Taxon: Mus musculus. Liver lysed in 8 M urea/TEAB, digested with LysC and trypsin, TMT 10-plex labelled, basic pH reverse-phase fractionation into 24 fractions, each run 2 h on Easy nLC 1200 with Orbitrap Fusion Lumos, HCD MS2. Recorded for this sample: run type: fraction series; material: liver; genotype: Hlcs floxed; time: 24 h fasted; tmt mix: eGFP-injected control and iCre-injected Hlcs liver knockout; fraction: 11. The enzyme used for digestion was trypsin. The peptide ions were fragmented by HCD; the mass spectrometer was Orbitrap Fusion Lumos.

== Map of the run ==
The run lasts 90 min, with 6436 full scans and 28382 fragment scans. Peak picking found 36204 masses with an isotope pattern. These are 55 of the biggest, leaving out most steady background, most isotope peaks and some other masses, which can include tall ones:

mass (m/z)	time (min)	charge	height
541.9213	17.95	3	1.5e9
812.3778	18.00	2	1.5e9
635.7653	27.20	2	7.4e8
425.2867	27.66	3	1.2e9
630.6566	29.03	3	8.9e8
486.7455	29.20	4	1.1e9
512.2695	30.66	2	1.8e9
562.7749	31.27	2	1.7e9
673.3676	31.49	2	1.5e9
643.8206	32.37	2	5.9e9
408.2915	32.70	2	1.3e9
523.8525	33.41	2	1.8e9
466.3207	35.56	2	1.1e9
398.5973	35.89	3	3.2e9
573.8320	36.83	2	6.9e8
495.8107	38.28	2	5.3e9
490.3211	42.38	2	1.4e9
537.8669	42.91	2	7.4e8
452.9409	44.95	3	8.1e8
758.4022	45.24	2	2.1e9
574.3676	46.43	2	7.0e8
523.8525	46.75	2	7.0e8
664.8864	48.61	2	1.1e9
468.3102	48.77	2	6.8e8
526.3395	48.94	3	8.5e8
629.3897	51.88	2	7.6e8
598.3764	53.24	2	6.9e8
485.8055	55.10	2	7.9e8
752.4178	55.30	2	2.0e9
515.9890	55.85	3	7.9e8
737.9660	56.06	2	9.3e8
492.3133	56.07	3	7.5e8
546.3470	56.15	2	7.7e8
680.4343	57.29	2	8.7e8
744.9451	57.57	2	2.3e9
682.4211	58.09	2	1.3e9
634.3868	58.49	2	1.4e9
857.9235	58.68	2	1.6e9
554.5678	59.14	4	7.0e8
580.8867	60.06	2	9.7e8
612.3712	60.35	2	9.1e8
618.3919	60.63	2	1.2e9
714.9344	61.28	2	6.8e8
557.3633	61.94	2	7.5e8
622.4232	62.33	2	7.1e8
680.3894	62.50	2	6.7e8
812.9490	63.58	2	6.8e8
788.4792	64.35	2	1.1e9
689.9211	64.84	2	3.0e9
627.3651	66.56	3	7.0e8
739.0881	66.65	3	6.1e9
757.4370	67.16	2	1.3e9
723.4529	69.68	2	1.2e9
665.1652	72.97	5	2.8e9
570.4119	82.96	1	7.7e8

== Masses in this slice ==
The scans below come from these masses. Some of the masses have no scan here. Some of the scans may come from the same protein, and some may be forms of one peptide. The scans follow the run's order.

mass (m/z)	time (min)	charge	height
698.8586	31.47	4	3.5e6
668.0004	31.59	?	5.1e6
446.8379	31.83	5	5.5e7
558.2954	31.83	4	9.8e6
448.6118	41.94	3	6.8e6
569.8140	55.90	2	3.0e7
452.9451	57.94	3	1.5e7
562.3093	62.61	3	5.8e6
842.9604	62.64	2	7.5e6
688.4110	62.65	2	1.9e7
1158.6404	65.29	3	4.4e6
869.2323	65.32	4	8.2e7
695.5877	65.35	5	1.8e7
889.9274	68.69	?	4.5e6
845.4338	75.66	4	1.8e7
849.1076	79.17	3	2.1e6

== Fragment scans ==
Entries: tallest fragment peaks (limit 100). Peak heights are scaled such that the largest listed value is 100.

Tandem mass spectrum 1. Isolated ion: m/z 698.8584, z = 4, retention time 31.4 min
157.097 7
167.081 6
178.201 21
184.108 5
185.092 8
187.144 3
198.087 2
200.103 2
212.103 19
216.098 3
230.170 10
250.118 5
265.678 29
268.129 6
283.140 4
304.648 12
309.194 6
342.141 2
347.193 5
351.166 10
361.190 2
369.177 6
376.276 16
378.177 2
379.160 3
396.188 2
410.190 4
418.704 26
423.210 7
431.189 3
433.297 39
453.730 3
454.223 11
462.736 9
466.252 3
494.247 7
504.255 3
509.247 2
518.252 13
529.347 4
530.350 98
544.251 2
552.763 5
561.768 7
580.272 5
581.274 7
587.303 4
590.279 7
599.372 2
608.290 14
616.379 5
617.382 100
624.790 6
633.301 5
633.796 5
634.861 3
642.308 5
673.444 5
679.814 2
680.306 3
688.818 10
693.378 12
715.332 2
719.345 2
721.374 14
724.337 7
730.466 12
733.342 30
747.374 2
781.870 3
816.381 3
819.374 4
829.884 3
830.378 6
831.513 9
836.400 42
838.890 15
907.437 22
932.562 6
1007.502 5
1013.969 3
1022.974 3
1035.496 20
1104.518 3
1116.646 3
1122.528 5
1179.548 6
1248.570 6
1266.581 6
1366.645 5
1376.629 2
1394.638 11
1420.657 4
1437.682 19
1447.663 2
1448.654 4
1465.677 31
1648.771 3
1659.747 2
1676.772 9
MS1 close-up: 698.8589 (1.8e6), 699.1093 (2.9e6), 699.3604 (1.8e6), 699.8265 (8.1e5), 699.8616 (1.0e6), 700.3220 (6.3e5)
Likeliest peptide: REHANIDAQSGSQAPNPSTTISPGK(+229.16)
Chance of being right: 0.99
Alternative assignments: none close
From: NAD-dependent protein deacetylase sirtuin-2 (Sirt2, Q8VDQ8)
Peak assignments: 157.097 (internal PS-CO), 167.081 (internal PS-H2O), 184.108 (internal PN-CO), 185.092 (internal PS), 198.087 (internal QS-H2O), 200.103 (internal AQ), 212.103 (internal PN), 216.098 (internal QS), 230.170 (cleaved tag), 265.678 (y3++), 283.140 (internal APN), 304.648 (b5++), 309.194 (y4++), 361.190 (b6++), 376.276 (y1+), 396.188 (internal PNPS), 410.190 (b7-NH3++), 418.704 (b7++), 423.210 (b3+), 433.297 (y2+), 454.223 (b8++), 466.252 (a4+), 494.247 (b4+), 509.247 (b9-H2O++), 518.252 (b9++), 530.350 (y3+), 552.763 (b10-H2O++), 561.768 (b10++), 581.274 (b11-H2O++), 587.303 (internal PSTTIS), 590.279 (b11++), 599.372 (y4-H2O+), 608.290 (b5+), 617.382 (y4+), 624.790 (b12-H2O++), 633.796 (b12++), 688.818 (b13-H2O++), 693.378 (a6+), 721.374 (b6+), 724.337 (b14-H2O++), 730.466 (y5+), 733.342 (b14++), 781.870 (b15++), 819.374 (b7-NH3+), 829.884 (b16-H2O++), 830.378 (b16-NH3++), 831.513 (y6+), 836.400 (b7+), 838.890 (b16++), 907.437 (b8+), 932.562 (y7+), 1007.502 (a9+), 1022.974 (b20-H2O++), 1035.496 (b9+), 1104.518 (b10-H2O+), 1116.646 (y9+), 1122.528 (b10+), 1179.548 (b11+), 1248.570 (b12-H2O+), 1266.581 (b12+), 1366.645 (a13+), 1376.629 (b13-H2O+), 1394.638 (b13+), 1437.682 (a14+), 1447.663 (b14-H2O+), 1448.654 (b14-NH3+), 1465.677 (b14+), 1648.771 (a16+), 1659.747 (b16-NH3+), 1676.772 (b16+)

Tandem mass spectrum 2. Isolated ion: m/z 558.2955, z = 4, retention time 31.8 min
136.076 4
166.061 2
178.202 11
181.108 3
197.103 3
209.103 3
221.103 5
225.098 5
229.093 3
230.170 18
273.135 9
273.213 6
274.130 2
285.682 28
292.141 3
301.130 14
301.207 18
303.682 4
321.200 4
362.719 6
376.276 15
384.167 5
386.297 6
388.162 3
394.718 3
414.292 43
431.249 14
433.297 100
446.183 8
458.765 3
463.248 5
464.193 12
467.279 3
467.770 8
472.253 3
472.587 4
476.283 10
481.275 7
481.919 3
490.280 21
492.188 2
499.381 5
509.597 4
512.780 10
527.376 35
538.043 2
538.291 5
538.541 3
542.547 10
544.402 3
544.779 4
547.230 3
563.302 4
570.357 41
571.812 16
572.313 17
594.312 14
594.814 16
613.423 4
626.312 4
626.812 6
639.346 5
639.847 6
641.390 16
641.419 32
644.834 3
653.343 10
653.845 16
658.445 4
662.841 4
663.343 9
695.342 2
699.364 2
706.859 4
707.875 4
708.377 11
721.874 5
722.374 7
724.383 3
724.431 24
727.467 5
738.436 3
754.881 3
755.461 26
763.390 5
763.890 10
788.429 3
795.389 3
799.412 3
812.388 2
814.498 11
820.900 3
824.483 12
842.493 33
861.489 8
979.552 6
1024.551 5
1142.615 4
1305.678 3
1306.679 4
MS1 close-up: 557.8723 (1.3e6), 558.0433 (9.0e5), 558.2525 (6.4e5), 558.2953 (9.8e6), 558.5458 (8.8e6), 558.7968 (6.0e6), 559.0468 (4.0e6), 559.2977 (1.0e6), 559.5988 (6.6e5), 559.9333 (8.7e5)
Likeliest peptide: (+229.16)-ALLNNSHYYHM(+15.99)AHGK(+229.16)
Chance of being right: 0.99
Alternative assignments: none close
From: Dihydrolipoyl dehydrogenase, mitochondrial (Dld, O08749)
Peak assignments: 136.076 (immonium Y), 181.108 (internal AH-CO), 197.103 (internal SH-CO), 209.103 (internal AH), 225.098 (internal SH), 229.093 (internal NN), 230.170 (cleaved tag), 273.135 (internal HY-CO), 273.213 (a1+), 285.682 (y3++), 301.130 (internal HY), 301.207 (b1+), 321.200 (y4++), 362.719 (y5-CH4SO++), 376.276 (y1+), 386.297 (a2+), 388.162 (internal SHY), 394.718 (y5++), 414.292 (b2+), 431.249 (y6-CH4SO++), 433.297 (y2+), 463.248 (y6++), 464.193 (internal HYY), 481.275 (b7-H2O++), 490.280 (b7++), 499.381 (a3+), 512.780 (y7-CH4SO++), 527.376 (b3+), 544.779 (y7++), 563.302 (b8-NH3++), 570.357 (y3+), 571.812 (b8++), 572.313 (b8++ isotope), 594.312 (y8-CH4SO++), 594.814 (y8-CH4SO++ isotope), 613.423 (a4+), 626.312 (y8++), 626.812 (y8++ isotope), 641.390 (y4+), 641.419 (b4+), 644.834 (b9-NH3++), 653.343 (b9++), 721.874 (b10++), 722.374 (b10++ isotope), 724.431 (y5-CH4SO+), 727.467 (a5+), 738.436 (b5-NH3+), 755.461 (b5+), 788.429 (y5+), 795.389 (b11++), 814.498 (a6+), 824.483 (b6-H2O+), 842.493 (b6+), 861.489 (y6-CH4SO+), 979.552 (b7+), 1024.551 (y7-CH4SO+), 1142.615 (b8+), 1305.678 (b9+), 1306.679 (b9+ isotope)

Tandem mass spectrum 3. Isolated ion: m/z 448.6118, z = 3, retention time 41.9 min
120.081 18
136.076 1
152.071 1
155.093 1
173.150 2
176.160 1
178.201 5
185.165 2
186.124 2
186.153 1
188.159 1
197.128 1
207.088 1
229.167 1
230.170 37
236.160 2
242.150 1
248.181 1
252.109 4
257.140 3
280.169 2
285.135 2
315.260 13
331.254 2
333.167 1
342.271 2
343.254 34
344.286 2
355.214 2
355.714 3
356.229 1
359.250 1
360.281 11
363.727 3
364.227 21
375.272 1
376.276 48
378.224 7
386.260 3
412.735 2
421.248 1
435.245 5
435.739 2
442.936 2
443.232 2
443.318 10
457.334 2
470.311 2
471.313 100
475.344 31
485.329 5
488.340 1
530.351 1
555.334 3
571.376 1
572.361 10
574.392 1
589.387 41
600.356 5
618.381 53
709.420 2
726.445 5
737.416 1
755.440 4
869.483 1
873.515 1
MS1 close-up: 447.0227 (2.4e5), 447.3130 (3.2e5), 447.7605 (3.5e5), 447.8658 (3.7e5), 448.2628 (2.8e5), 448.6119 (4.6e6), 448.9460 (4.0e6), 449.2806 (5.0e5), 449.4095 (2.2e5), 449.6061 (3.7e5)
Likeliest peptide: (+229.16)-IQFHNVK(+229.16)
Chance of being right: 0.95
Alternative assignments: none close
From: Protein NipSnap homolog 1 (Nipsnap1, O55125) (or a close relative)
Peak assignments: 120.081 (immonium F), 230.170 (cleaved tag), 252.109 (internal HN), 257.140 (internal FH-CO), 285.135 (internal FH), 315.260 (a1+), 343.254 (b1+), 355.214 (y4-NH3++), 359.250 (y1-NH3+), 363.727 (y4++), 376.276 (y1+), 378.224 (b4++), 435.245 (b5++), 442.936 (parent-NH3+++), 443.318 (a2+), 457.334 (y2-H2O+), 471.313 (b2+), 475.344 (y2+), 571.376 (y3-H2O+), 572.361 (y3-NH3+), 589.387 (y3+), 618.381 (b3+), 709.420 (y4-NH3+), 726.445 (y4+), 755.440 (b4+), 869.483 (b5+), 873.515 (y5+)

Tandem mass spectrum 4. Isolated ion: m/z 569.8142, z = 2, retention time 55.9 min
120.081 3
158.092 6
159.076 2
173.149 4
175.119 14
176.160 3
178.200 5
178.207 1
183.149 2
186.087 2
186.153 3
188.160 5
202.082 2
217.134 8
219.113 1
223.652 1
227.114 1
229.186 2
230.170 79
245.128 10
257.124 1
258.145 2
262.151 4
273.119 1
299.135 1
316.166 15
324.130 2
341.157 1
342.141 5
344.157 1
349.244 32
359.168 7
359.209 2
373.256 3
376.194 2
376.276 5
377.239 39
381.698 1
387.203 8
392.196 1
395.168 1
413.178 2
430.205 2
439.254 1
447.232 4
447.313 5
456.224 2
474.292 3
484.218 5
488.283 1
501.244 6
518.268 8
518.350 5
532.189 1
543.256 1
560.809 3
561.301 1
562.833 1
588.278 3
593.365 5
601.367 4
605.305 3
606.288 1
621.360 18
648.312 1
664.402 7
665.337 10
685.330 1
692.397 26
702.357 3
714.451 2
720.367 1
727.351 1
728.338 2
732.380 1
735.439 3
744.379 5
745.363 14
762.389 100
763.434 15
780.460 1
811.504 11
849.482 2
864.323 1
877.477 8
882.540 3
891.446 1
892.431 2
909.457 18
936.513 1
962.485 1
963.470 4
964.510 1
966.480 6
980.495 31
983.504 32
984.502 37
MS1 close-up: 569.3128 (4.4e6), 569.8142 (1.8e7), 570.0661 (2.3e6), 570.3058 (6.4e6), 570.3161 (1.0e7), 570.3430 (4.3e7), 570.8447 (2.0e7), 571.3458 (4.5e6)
Likeliest peptide: (+229.16)-FPFAANSR
Chance of being right: 0.99
Alternative assignments: none close
From: Dihydrolipoyl dehydrogenase, mitochondrial (Dld, O08749)
Peak assignments: 120.081 (immonium F), 158.092 (y1-NH3+), 175.119 (y1+), 186.087 (internal AN), 202.082 (internal NS), 219.113 (internal FA), 230.170 (cleaved tag), 245.128 (y2-NH3+), 257.124 (internal AAN), 262.151 (y2+), 273.119 (internal ANS), 316.166 (internal PFA), 344.157 (internal AANS), 349.244 (a1+), 359.168 (y3-NH3+), 376.194 (y3+), 377.239 (b1+), 381.698 (y7++), 387.203 (internal PFAA), 430.205 (y4-NH3+), 447.232 (y4+), 474.292 (b2+), 501.244 (y5-NH3+), 518.268 (y5+), 560.809 (parent-H2O++), 561.301 (parent-NH3++), 588.278 (internal PFAANS), 593.365 (a3+), 621.360 (b3+), 648.312 (y6-NH3+), 664.402 (a4+), 665.337 (y6+), 692.397 (b4+), 735.439 (a5+), 744.379 (y7-H2O+), 745.363 (y7-NH3+), 762.389 (y7+), 763.434 (b5+), 849.482 (a6+), 877.477 (b6+), 936.513 (a7+), 964.510 (b7+)

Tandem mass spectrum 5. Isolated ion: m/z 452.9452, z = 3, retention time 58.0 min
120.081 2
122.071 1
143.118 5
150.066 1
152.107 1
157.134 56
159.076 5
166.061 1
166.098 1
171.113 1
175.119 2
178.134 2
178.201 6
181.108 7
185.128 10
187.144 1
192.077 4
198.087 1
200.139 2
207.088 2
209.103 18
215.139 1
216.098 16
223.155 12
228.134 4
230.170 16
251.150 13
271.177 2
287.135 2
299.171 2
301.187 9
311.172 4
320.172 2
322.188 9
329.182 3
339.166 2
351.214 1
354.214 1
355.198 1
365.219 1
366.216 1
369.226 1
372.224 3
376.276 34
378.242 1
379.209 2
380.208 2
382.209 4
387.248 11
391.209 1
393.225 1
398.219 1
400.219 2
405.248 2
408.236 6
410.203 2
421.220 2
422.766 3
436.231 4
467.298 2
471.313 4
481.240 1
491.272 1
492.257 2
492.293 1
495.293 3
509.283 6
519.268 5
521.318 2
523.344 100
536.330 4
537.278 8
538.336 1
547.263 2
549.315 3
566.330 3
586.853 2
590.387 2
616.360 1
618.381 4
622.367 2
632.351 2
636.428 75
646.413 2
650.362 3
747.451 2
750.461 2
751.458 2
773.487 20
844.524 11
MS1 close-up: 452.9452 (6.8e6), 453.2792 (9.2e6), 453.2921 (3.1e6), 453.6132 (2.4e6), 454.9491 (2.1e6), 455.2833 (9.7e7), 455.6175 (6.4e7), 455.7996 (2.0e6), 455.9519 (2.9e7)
Likeliest peptide: ALTGGIAHLFK(+229.16)
Chance of being right: 0.99
Alternative assignments: none close
From: Dihydrolipoyl dehydrogenase, mitochondrial (Dld, O08749)
Peak assignments: 120.081 (immonium F), 143.118 (internal GI-CO), 157.134 (a2+), 159.076 (internal TG), 171.113 (internal GI), 181.108 (internal AH-CO), 185.128 (b2+), 187.144 (internal LT-CO), 198.087 (internal TGG-H2O), 209.103 (internal AH), 215.139 (internal LT), 216.098 (internal TGG), 223.155 (internal HL-CO), 228.134 (internal GGI), 230.170 (cleaved tag), 251.150 (internal HL), 299.171 (internal GGIA), 322.188 (internal IAH), 329.182 (internal LTGG), 372.224 (a5+), 376.276 (y1+), 379.209 (internal GIAH), 382.209 (b5-H2O+), 387.248 (y4++), 398.219 (internal HLF), 400.219 (b5+), 422.766 (y5++), 495.293 (b6-H2O+), 523.344 (y2+), 536.330 (y8++), 566.330 (b7-H2O+), 586.853 (y9++), 636.428 (y3+), 773.487 (y4+), 844.524 (y5+)

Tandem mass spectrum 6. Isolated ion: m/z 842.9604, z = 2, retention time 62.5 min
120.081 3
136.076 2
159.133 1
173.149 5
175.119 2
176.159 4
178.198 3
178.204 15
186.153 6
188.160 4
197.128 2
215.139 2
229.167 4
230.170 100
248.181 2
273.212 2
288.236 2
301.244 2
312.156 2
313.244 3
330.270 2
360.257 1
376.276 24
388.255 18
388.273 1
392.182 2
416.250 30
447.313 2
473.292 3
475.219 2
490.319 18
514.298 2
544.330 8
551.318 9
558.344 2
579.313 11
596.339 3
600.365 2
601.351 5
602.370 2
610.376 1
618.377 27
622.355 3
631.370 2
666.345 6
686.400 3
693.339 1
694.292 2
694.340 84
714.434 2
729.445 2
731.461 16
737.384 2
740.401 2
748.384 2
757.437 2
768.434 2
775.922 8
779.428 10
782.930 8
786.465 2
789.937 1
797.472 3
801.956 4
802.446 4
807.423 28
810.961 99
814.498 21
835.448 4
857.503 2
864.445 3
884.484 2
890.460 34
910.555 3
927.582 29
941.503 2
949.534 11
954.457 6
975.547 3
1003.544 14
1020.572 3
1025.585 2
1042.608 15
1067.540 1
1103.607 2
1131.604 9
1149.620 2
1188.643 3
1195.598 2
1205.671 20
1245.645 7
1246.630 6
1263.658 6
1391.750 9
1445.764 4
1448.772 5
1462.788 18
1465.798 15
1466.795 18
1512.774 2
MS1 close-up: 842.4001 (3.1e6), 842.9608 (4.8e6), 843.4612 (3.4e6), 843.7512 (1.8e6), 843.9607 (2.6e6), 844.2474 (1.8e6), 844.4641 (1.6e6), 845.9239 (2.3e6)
Likeliest peptide: (+229.16)-WYDLM(+15.99)IQNK(+229.16)
Chance of being right: 0.99
Alternative assignments: none close
From: Succinate-semialdehyde dehydrogenase, mitochondrial (Aldh5a1, Q8BWF0)
Peak assignments: 136.076 (immonium Y), 230.170 (cleaved tag), 376.276 (y1+), 388.255 (a1+), 392.182 (internal YDL), 416.250 (b1+), 473.292 (y2-NH3+), 490.319 (y2+), 551.318 (a2+), 579.313 (b2+), 600.365 (y3-H2O+), 601.351 (y3-NH3+), 618.377 (y3+), 666.345 (a3+), 694.340 (b3+), 714.434 (y4-NH3+), 731.461 (y4+), 779.428 (a4+), 807.423 (b4+), 810.961 (parent-CH4SO++), 814.498 (y5-CH4SO+), 890.460 (b5-CH4SO+), 927.582 (y6-CH4SO+), 954.457 (b5+), 1003.544 (b6-CH4SO+), 1042.608 (y7-CH4SO+), 1067.540 (b6+), 1131.604 (b7-CH4SO+), 1195.598 (b7+), 1205.671 (y8-CH4SO+), 1245.645 (b8-CH4SO+)

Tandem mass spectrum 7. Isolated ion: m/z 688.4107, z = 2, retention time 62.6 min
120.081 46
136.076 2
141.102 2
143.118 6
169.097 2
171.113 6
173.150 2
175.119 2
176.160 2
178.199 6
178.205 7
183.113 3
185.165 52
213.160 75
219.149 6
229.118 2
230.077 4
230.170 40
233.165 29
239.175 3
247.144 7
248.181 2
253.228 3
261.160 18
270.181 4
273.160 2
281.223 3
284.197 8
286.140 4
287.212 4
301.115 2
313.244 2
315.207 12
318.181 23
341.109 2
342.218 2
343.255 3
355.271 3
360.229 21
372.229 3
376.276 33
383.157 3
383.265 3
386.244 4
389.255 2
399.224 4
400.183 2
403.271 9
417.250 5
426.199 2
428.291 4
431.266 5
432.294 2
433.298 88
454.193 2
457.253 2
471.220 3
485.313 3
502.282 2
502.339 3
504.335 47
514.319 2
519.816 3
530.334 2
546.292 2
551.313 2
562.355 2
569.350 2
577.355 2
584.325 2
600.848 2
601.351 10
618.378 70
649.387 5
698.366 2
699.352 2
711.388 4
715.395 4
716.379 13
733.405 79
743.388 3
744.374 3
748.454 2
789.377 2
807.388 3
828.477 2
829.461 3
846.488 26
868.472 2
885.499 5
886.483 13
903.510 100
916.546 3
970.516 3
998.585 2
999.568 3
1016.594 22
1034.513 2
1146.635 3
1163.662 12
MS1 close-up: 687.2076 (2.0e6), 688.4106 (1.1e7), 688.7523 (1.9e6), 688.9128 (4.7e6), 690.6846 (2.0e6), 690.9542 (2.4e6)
Likeliest peptide: LVFLGLDNAGK(+229.16)
Chance of being right: 0.99
Alternative assignments: none close
From: Small COPII coat GTPase SAR1B (Sar1b, Q9CQC9) (or a close relative)
Peak assignments: 120.081 (immonium F), 143.118 (internal LG-CO), 171.113 (internal LG), 185.165 (a2+), 213.160 (b2+), 219.149 (internal VF-CO), 229.118 (internal LD), 230.077 (internal DN), 230.170 (cleaved tag), 233.165 (internal FL-CO), 247.144 (internal VF), 261.160 (internal FL), 284.197 (internal LGL), 286.140 (internal GLD), 301.115 (internal DNA), 318.181 (internal FLG), 342.218 (b3-H2O+), 360.229 (b3+), 376.276 (y1+), 399.224 (internal LGLD), 400.183 (internal GLDN), 417.250 (internal VFLG), 431.266 (internal FLGL), 433.298 (y2+), 502.339 (a5+), 504.335 (y3+), 530.334 (b5+), 601.351 (y4-NH3+), 618.378 (y4+), 715.395 (y5-H2O+), 716.379 (y5-NH3+), 733.405 (y5+), 828.477 (y6-H2O+), 829.461 (y6-NH3+), 846.488 (y6+), 885.499 (y7-H2O+), 886.483 (y7-NH3+), 903.510 (y7+), 998.585 (y8-H2O+), 999.568 (y8-NH3+), 1016.594 (y8+), 1146.635 (y9-NH3+), 1163.662 (y9+)

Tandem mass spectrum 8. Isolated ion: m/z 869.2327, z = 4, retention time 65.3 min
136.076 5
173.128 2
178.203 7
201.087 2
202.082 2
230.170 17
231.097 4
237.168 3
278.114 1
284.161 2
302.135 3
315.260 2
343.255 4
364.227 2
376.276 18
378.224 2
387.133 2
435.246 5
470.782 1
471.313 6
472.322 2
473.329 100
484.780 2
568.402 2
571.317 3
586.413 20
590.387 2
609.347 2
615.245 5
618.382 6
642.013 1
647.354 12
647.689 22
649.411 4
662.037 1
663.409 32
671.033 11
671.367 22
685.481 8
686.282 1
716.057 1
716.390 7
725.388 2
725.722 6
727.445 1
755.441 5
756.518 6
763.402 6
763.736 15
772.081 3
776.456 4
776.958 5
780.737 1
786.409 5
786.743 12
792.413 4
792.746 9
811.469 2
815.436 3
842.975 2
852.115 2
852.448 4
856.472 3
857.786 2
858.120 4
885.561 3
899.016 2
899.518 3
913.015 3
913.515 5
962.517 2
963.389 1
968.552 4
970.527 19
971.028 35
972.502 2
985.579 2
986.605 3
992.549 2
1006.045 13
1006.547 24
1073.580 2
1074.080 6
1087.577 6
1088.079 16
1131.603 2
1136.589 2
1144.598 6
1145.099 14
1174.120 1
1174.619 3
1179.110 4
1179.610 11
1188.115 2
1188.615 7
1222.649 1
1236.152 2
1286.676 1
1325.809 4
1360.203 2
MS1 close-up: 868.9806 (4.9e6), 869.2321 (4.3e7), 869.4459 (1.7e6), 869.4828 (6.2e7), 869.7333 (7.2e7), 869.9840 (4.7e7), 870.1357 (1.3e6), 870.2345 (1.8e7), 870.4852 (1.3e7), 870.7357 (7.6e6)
Compared with scan 3, the neutral mass is about 2130.09 Da heavier. Recurring here: that scan's b1+, b2+, b3+, b4+, b4++, b5++ and y1+.
Likeliest peptide: (+229.16)-IQFHNVK(+229.16)PEC(+57.02)LDAYNSLTEAVLPK(+229.16)
Chance of being right: 0.99
Alternative assignments: none close
From: Protein NipSnap homolog 1 (Nipsnap1, O55125)
Peak assignments: 136.076 (immonium Y), 201.087 (internal EA), 202.082 (internal NS), 230.170 (cleaved tag), 231.097 (internal TE), 237.168 (y2++), 278.114 (internal YN), 302.135 (internal TEA), 315.260 (a1+), 343.255 (b1+), 376.276 (y1+), 378.224 (b4++), 387.133 (internal PEC(+57.02)), 435.246 (b5++), 471.313 (b2+), 473.329 (y2+), 484.780 (b6++), 568.402 (y3-H2O+), 571.317 (b10+++), 586.413 (y3+), 590.387 (a3+), 615.245 (internal PEC(+57.02)LD), 618.382 (b3+), 647.354 (b12+++), 647.689 (b12+++ isotope), 663.409 (b7++), 671.033 (b13+++), 671.367 (b13+++ isotope), 685.481 (y4+), 686.282 (internal PEC(+57.02)LDA), 725.388 (b14+++), 727.445 (a4+), 755.441 (b4+), 756.518 (y5+), 763.402 (b15+++), 763.736 (b15+++ isotope), 776.456 (b9++), 776.958 (b9++ isotope), 792.413 (b16+++), 792.746 (b16+++ isotope), 856.472 (b10++), 885.561 (y6+), 913.015 (b11++), 913.515 (b11++ isotope), 968.552 (b6+), 970.527 (b12++), 971.028 (b12++ isotope), 986.605 (y7+), 1006.045 (b13++), 1006.547 (b13++ isotope), 1087.577 (b14++), 1088.079 (b14++ isotope), 1144.598 (b15++), 1145.099 (b15++ isotope), 1179.110 (b16-H2O++), 1179.610 (b16-NH3++), 1188.115 (b16++), 1236.152 (b17-NH3++), 1286.676 (b18-NH3++), 1325.809 (b7+)

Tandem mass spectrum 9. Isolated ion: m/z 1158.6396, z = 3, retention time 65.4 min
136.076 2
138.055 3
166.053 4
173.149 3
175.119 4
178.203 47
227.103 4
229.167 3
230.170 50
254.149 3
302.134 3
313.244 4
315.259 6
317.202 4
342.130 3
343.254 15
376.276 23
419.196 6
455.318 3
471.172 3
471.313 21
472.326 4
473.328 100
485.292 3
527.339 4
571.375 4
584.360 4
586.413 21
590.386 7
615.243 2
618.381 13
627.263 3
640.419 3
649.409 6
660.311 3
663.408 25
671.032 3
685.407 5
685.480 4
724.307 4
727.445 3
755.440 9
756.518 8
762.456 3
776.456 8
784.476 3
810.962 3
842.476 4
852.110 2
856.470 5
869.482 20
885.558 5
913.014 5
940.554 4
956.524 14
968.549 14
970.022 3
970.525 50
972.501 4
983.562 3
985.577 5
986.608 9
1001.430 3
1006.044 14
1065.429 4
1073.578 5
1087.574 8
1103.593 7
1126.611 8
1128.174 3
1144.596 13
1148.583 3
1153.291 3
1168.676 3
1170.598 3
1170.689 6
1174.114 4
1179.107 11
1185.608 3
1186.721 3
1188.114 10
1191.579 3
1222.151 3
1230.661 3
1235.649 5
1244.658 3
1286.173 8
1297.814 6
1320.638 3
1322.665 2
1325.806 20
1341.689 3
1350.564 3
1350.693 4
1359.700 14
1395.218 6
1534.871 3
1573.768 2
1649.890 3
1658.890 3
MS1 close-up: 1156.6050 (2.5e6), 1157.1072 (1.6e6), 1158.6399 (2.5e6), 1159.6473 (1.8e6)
The same neutral mass as scan 8, at another charge and at about the same time. The peaks in common include scan 8's b16++, y1+, y2+, y3+, y4+, y5+, y6+ and y7+.
Likeliest peptide: (+229.16)-IQFHNVK(+229.16)PEC(+57.02)LDAYNSLTEAVLPK(+229.16)
Chance of being right: 0.99
Alternative assignments: none close
From: Protein NipSnap homolog 1 (Nipsnap1, O55125)
Peak assignments: 136.076 (immonium Y), 227.103 (internal PE), 230.170 (cleaved tag), 302.134 (internal TEA), 315.259 (a1+), 343.254 (b1+), 376.276 (y1+), 455.318 (y2-H2O+), 471.313 (b2+), 473.328 (y2+), 485.292 (y7-NH3++), 571.375 (internal NVK(+229.16)), 584.360 (internal K(+229.16)PE), 586.413 (y3+), 590.386 (a3+), 615.243 (internal PEC(+57.02)LD), 618.381 (b3+), 663.408 (b7++), 685.480 (y4+), 727.445 (a4+), 755.440 (b4+), 756.518 (y5+), 776.456 (b9++), 856.470 (b10++), 869.482 (b5+), 885.558 (y6+), 913.014 (b11++), 940.554 (a6+), 968.549 (b6+), 970.525 (b12++), 986.608 (y7+), 1006.044 (b13++), 1087.574 (b14++), 1144.596 (b15++), 1179.107 (b16-H2O++), 1186.721 (y9+), 1188.114 (b16++), 1235.649 (b17-H2O++), 1244.658 (b17++), 1286.173 (b18-H2O++), 1297.814 (a7+), 1325.806 (b7+), 1350.693 (b19-H2O++), 1359.700 (b19++), 1395.218 (b20++), 1534.871 (y12+), 1649.890 (y13+)

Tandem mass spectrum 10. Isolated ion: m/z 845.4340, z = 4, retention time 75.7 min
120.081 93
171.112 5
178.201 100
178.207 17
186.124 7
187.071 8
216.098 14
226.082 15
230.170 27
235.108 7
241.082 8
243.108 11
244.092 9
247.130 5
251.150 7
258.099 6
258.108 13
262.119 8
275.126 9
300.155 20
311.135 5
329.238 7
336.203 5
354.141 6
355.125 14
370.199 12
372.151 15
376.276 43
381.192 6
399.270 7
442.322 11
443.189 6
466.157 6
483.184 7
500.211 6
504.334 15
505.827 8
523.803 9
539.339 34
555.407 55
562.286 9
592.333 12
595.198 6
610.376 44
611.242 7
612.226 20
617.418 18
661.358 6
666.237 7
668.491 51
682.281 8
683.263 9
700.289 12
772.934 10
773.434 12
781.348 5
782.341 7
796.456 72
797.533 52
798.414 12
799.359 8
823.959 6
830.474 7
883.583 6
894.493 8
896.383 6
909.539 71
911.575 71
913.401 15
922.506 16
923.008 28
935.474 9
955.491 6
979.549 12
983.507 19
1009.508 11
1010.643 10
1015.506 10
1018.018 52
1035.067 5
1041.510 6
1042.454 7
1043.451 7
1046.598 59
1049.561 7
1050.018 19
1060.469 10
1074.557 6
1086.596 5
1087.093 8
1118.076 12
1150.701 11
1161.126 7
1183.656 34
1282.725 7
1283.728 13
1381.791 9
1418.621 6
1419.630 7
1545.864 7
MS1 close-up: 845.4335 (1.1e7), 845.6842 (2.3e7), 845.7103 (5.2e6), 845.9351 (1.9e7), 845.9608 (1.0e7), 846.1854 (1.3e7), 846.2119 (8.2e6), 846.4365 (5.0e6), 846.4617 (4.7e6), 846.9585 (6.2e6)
Likeliest peptide: QENQEAVGGFFSQIGELYVVHHLWAYK(+229.16)
Chance of being right: 0.99
Alternative assignments: none close
From: Protein NipSnap homolog 1 (Nipsnap1, O55125)
Peak assignments: 120.081 (immonium F), 171.112 (internal AV), 187.071 (internal GE), 216.098 (internal SQ), 226.082 (internal EN-H2O), 230.170 (cleaved tag), 235.108 (internal FS), 241.082 (b2-NH3+), 243.108 (internal NQ), 244.092 (internal EN), 247.130 (internal HH-CO), 251.150 (internal HL), 258.108 (b2+), 262.119 (internal GGF), 275.126 (internal HH), 300.155 (internal EAV), 336.203 (internal VVH), 354.141 (b3-H2O+), 355.125 (b3-NH3+), 372.151 (b3+), 376.276 (y1+), 443.189 (internal NQEA), 483.184 (b4-NH3+), 500.211 (b4+), 523.803 (y6++), 539.339 (y2+), 592.333 (y7++), 610.376 (y3+), 611.242 (b5-H2O+), 612.226 (b5-NH3+), 682.281 (b6-H2O+), 683.263 (b6-NH3+), 700.289 (b6+), 772.934 (y10++), 773.434 (y10++ isotope), 781.348 (b7-H2O+), 796.456 (y4+), 799.359 (b7+), 909.539 (y5+), 913.401 (b9+), 922.506 (y13++), 923.008 (y13++ isotope), 1042.454 (b10-H2O+), 1043.451 (b10-NH3+), 1046.598 (y6+), 1060.469 (b10+), 1086.596 (y16++), 1087.093 (y16++ isotope), 1183.656 (y7+), 1282.725 (y8+), 1381.791 (y9+)

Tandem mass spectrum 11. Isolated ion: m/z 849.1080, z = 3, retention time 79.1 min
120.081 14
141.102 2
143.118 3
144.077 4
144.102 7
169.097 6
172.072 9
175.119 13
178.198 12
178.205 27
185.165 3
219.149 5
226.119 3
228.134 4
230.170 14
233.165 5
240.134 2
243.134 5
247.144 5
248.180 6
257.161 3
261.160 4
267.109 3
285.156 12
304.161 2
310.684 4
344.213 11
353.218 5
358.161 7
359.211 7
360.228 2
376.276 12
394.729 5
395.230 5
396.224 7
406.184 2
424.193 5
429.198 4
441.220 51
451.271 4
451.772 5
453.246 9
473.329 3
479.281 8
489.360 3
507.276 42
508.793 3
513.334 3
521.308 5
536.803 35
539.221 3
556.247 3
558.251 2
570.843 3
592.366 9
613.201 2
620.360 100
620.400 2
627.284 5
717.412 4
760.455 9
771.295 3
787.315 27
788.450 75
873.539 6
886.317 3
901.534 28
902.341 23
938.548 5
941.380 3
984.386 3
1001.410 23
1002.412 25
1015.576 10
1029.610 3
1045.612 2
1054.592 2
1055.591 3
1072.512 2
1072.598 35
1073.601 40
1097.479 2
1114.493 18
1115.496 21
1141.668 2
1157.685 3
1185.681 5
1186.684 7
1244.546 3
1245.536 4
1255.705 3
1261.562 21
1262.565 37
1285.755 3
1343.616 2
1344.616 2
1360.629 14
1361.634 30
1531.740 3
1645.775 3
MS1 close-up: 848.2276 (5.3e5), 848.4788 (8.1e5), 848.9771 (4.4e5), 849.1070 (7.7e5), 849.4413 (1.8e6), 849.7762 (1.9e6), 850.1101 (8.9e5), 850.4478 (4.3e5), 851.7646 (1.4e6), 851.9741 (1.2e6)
Likeliest peptide: (+229.16)-NYLPAINGIVFLVDC(+57.02)ADHER
Chance of being right: 0.99
Alternative assignments: none close
From: Small COPII coat GTPase SAR1B (Sar1b, Q9CQC9)
Peak assignments: 120.081 (immonium F), 141.102 (internal PA-CO), 144.077 (internal NG-CO), 169.097 (internal PA), 172.072 (internal NG), 175.119 (y1+), 219.149 (internal VF-CO), 228.134 (internal IN), 230.170 (cleaved tag), 233.165 (internal FL-CO), 247.144 (internal VF), 261.160 (internal FL), 267.109 (internal HE), 285.156 (internal ING), 304.161 (y2+), 344.213 (b1+), 360.228 (internal IVF), 396.224 (internal PAIN), 424.193 (y3-NH3+), 441.220 (y3+), 453.246 (internal PAING), 479.281 (a2+), 507.276 (b2+), 539.221 (y4-NH3+), 556.247 (y4+), 592.366 (a3+), 620.360 (b3+), 627.284 (y5+), 717.412 (b4+), 760.455 (a5+), 787.315 (y6+), 788.450 (b5+), 873.539 (a6+), 901.534 (b6+), 902.341 (y7+), 984.386 (y8-NH3+), 1001.410 (y8+), 1002.412 (y8+ isotope), 1015.576 (b7+), 1054.592 (b8-H2O+), 1055.591 (b8-H2O+ isotope), 1072.598 (b8+), 1073.601 (b8+ isotope), 1114.493 (y9+), 1115.496 (y9+ isotope), 1157.685 (a9+), 1185.681 (b9+), 1186.684 (b9+ isotope), 1244.546 (y10-NH3+), 1261.562 (y10+), 1360.629 (y11+)

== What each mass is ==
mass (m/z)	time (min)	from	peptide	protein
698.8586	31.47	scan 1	REHANIDAQSGSQAPNPSTTISPGK(+229.16)	Sirt2
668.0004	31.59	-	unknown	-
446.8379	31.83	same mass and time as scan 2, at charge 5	(+229.16)-ALLNNSHYYHM(+15.99)AHGK(+229.16)	Dld
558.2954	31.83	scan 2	(+229.16)-ALLNNSHYYHM(+15.99)AHGK(+229.16)	Dld
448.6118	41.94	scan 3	(+229.16)-IQFHNVK(+229.16)	Nipsnap1 (or a close relative)
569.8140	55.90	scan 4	(+229.16)-FPFAANSR	Dld
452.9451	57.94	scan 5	ALTGGIAHLFK(+229.16)	Dld
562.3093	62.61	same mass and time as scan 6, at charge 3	(+229.16)-WYDLM(+15.99)IQNK(+229.16)	Aldh5a1
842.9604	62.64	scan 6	(+229.16)-WYDLM(+15.99)IQNK(+229.16)	Aldh5a1
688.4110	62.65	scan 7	LVFLGLDNAGK(+229.16)	Sar1b (or a close relative)
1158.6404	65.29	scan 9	(+229.16)-IQFHNVK(+229.16)PEC(+57.02)LDAYNSLTEAVLPK(+229.16)	Nipsnap1
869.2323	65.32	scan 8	(+229.16)-IQFHNVK(+229.16)PEC(+57.02)LDAYNSLTEAVLPK(+229.16)	Nipsnap1
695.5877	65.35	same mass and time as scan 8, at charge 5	(+229.16)-IQFHNVK(+229.16)PEC(+57.02)LDAYNSLTEAVLPK(+229.16)	Nipsnap1
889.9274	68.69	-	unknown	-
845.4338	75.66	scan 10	QENQEAVGGFFSQIGELYVVHHLWAYK(+229.16)	Nipsnap1
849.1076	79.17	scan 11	(+229.16)-NYLPAINGIVFLVDC(+57.02)ADHER	Sar1b

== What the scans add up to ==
- Scans 2, 4 and 5: 3 peptides of Dihydrolipoyl dehydrogenase, mitochondrial (Dld, O08749). These scans cover residues 90-104, 133-143 and 421-428 of its 509 residues.
- Scans 3, 8, 9 and 10: 3 peptides of Protein NipSnap homolog 1 (Nipsnap1, O55125). These scans cover residues 74-97 and 212-238 of its 284 residues. 1 of the peptides could also come from a close relative.
- Scans 7 and 11: 2 peptides of Small COPII coat GTPase SAR1B (Sar1b, Q9CQC9). These scans cover residues 28-38 and 88-107 of its 198 residues. 1 of the peptides could also come from a close relative.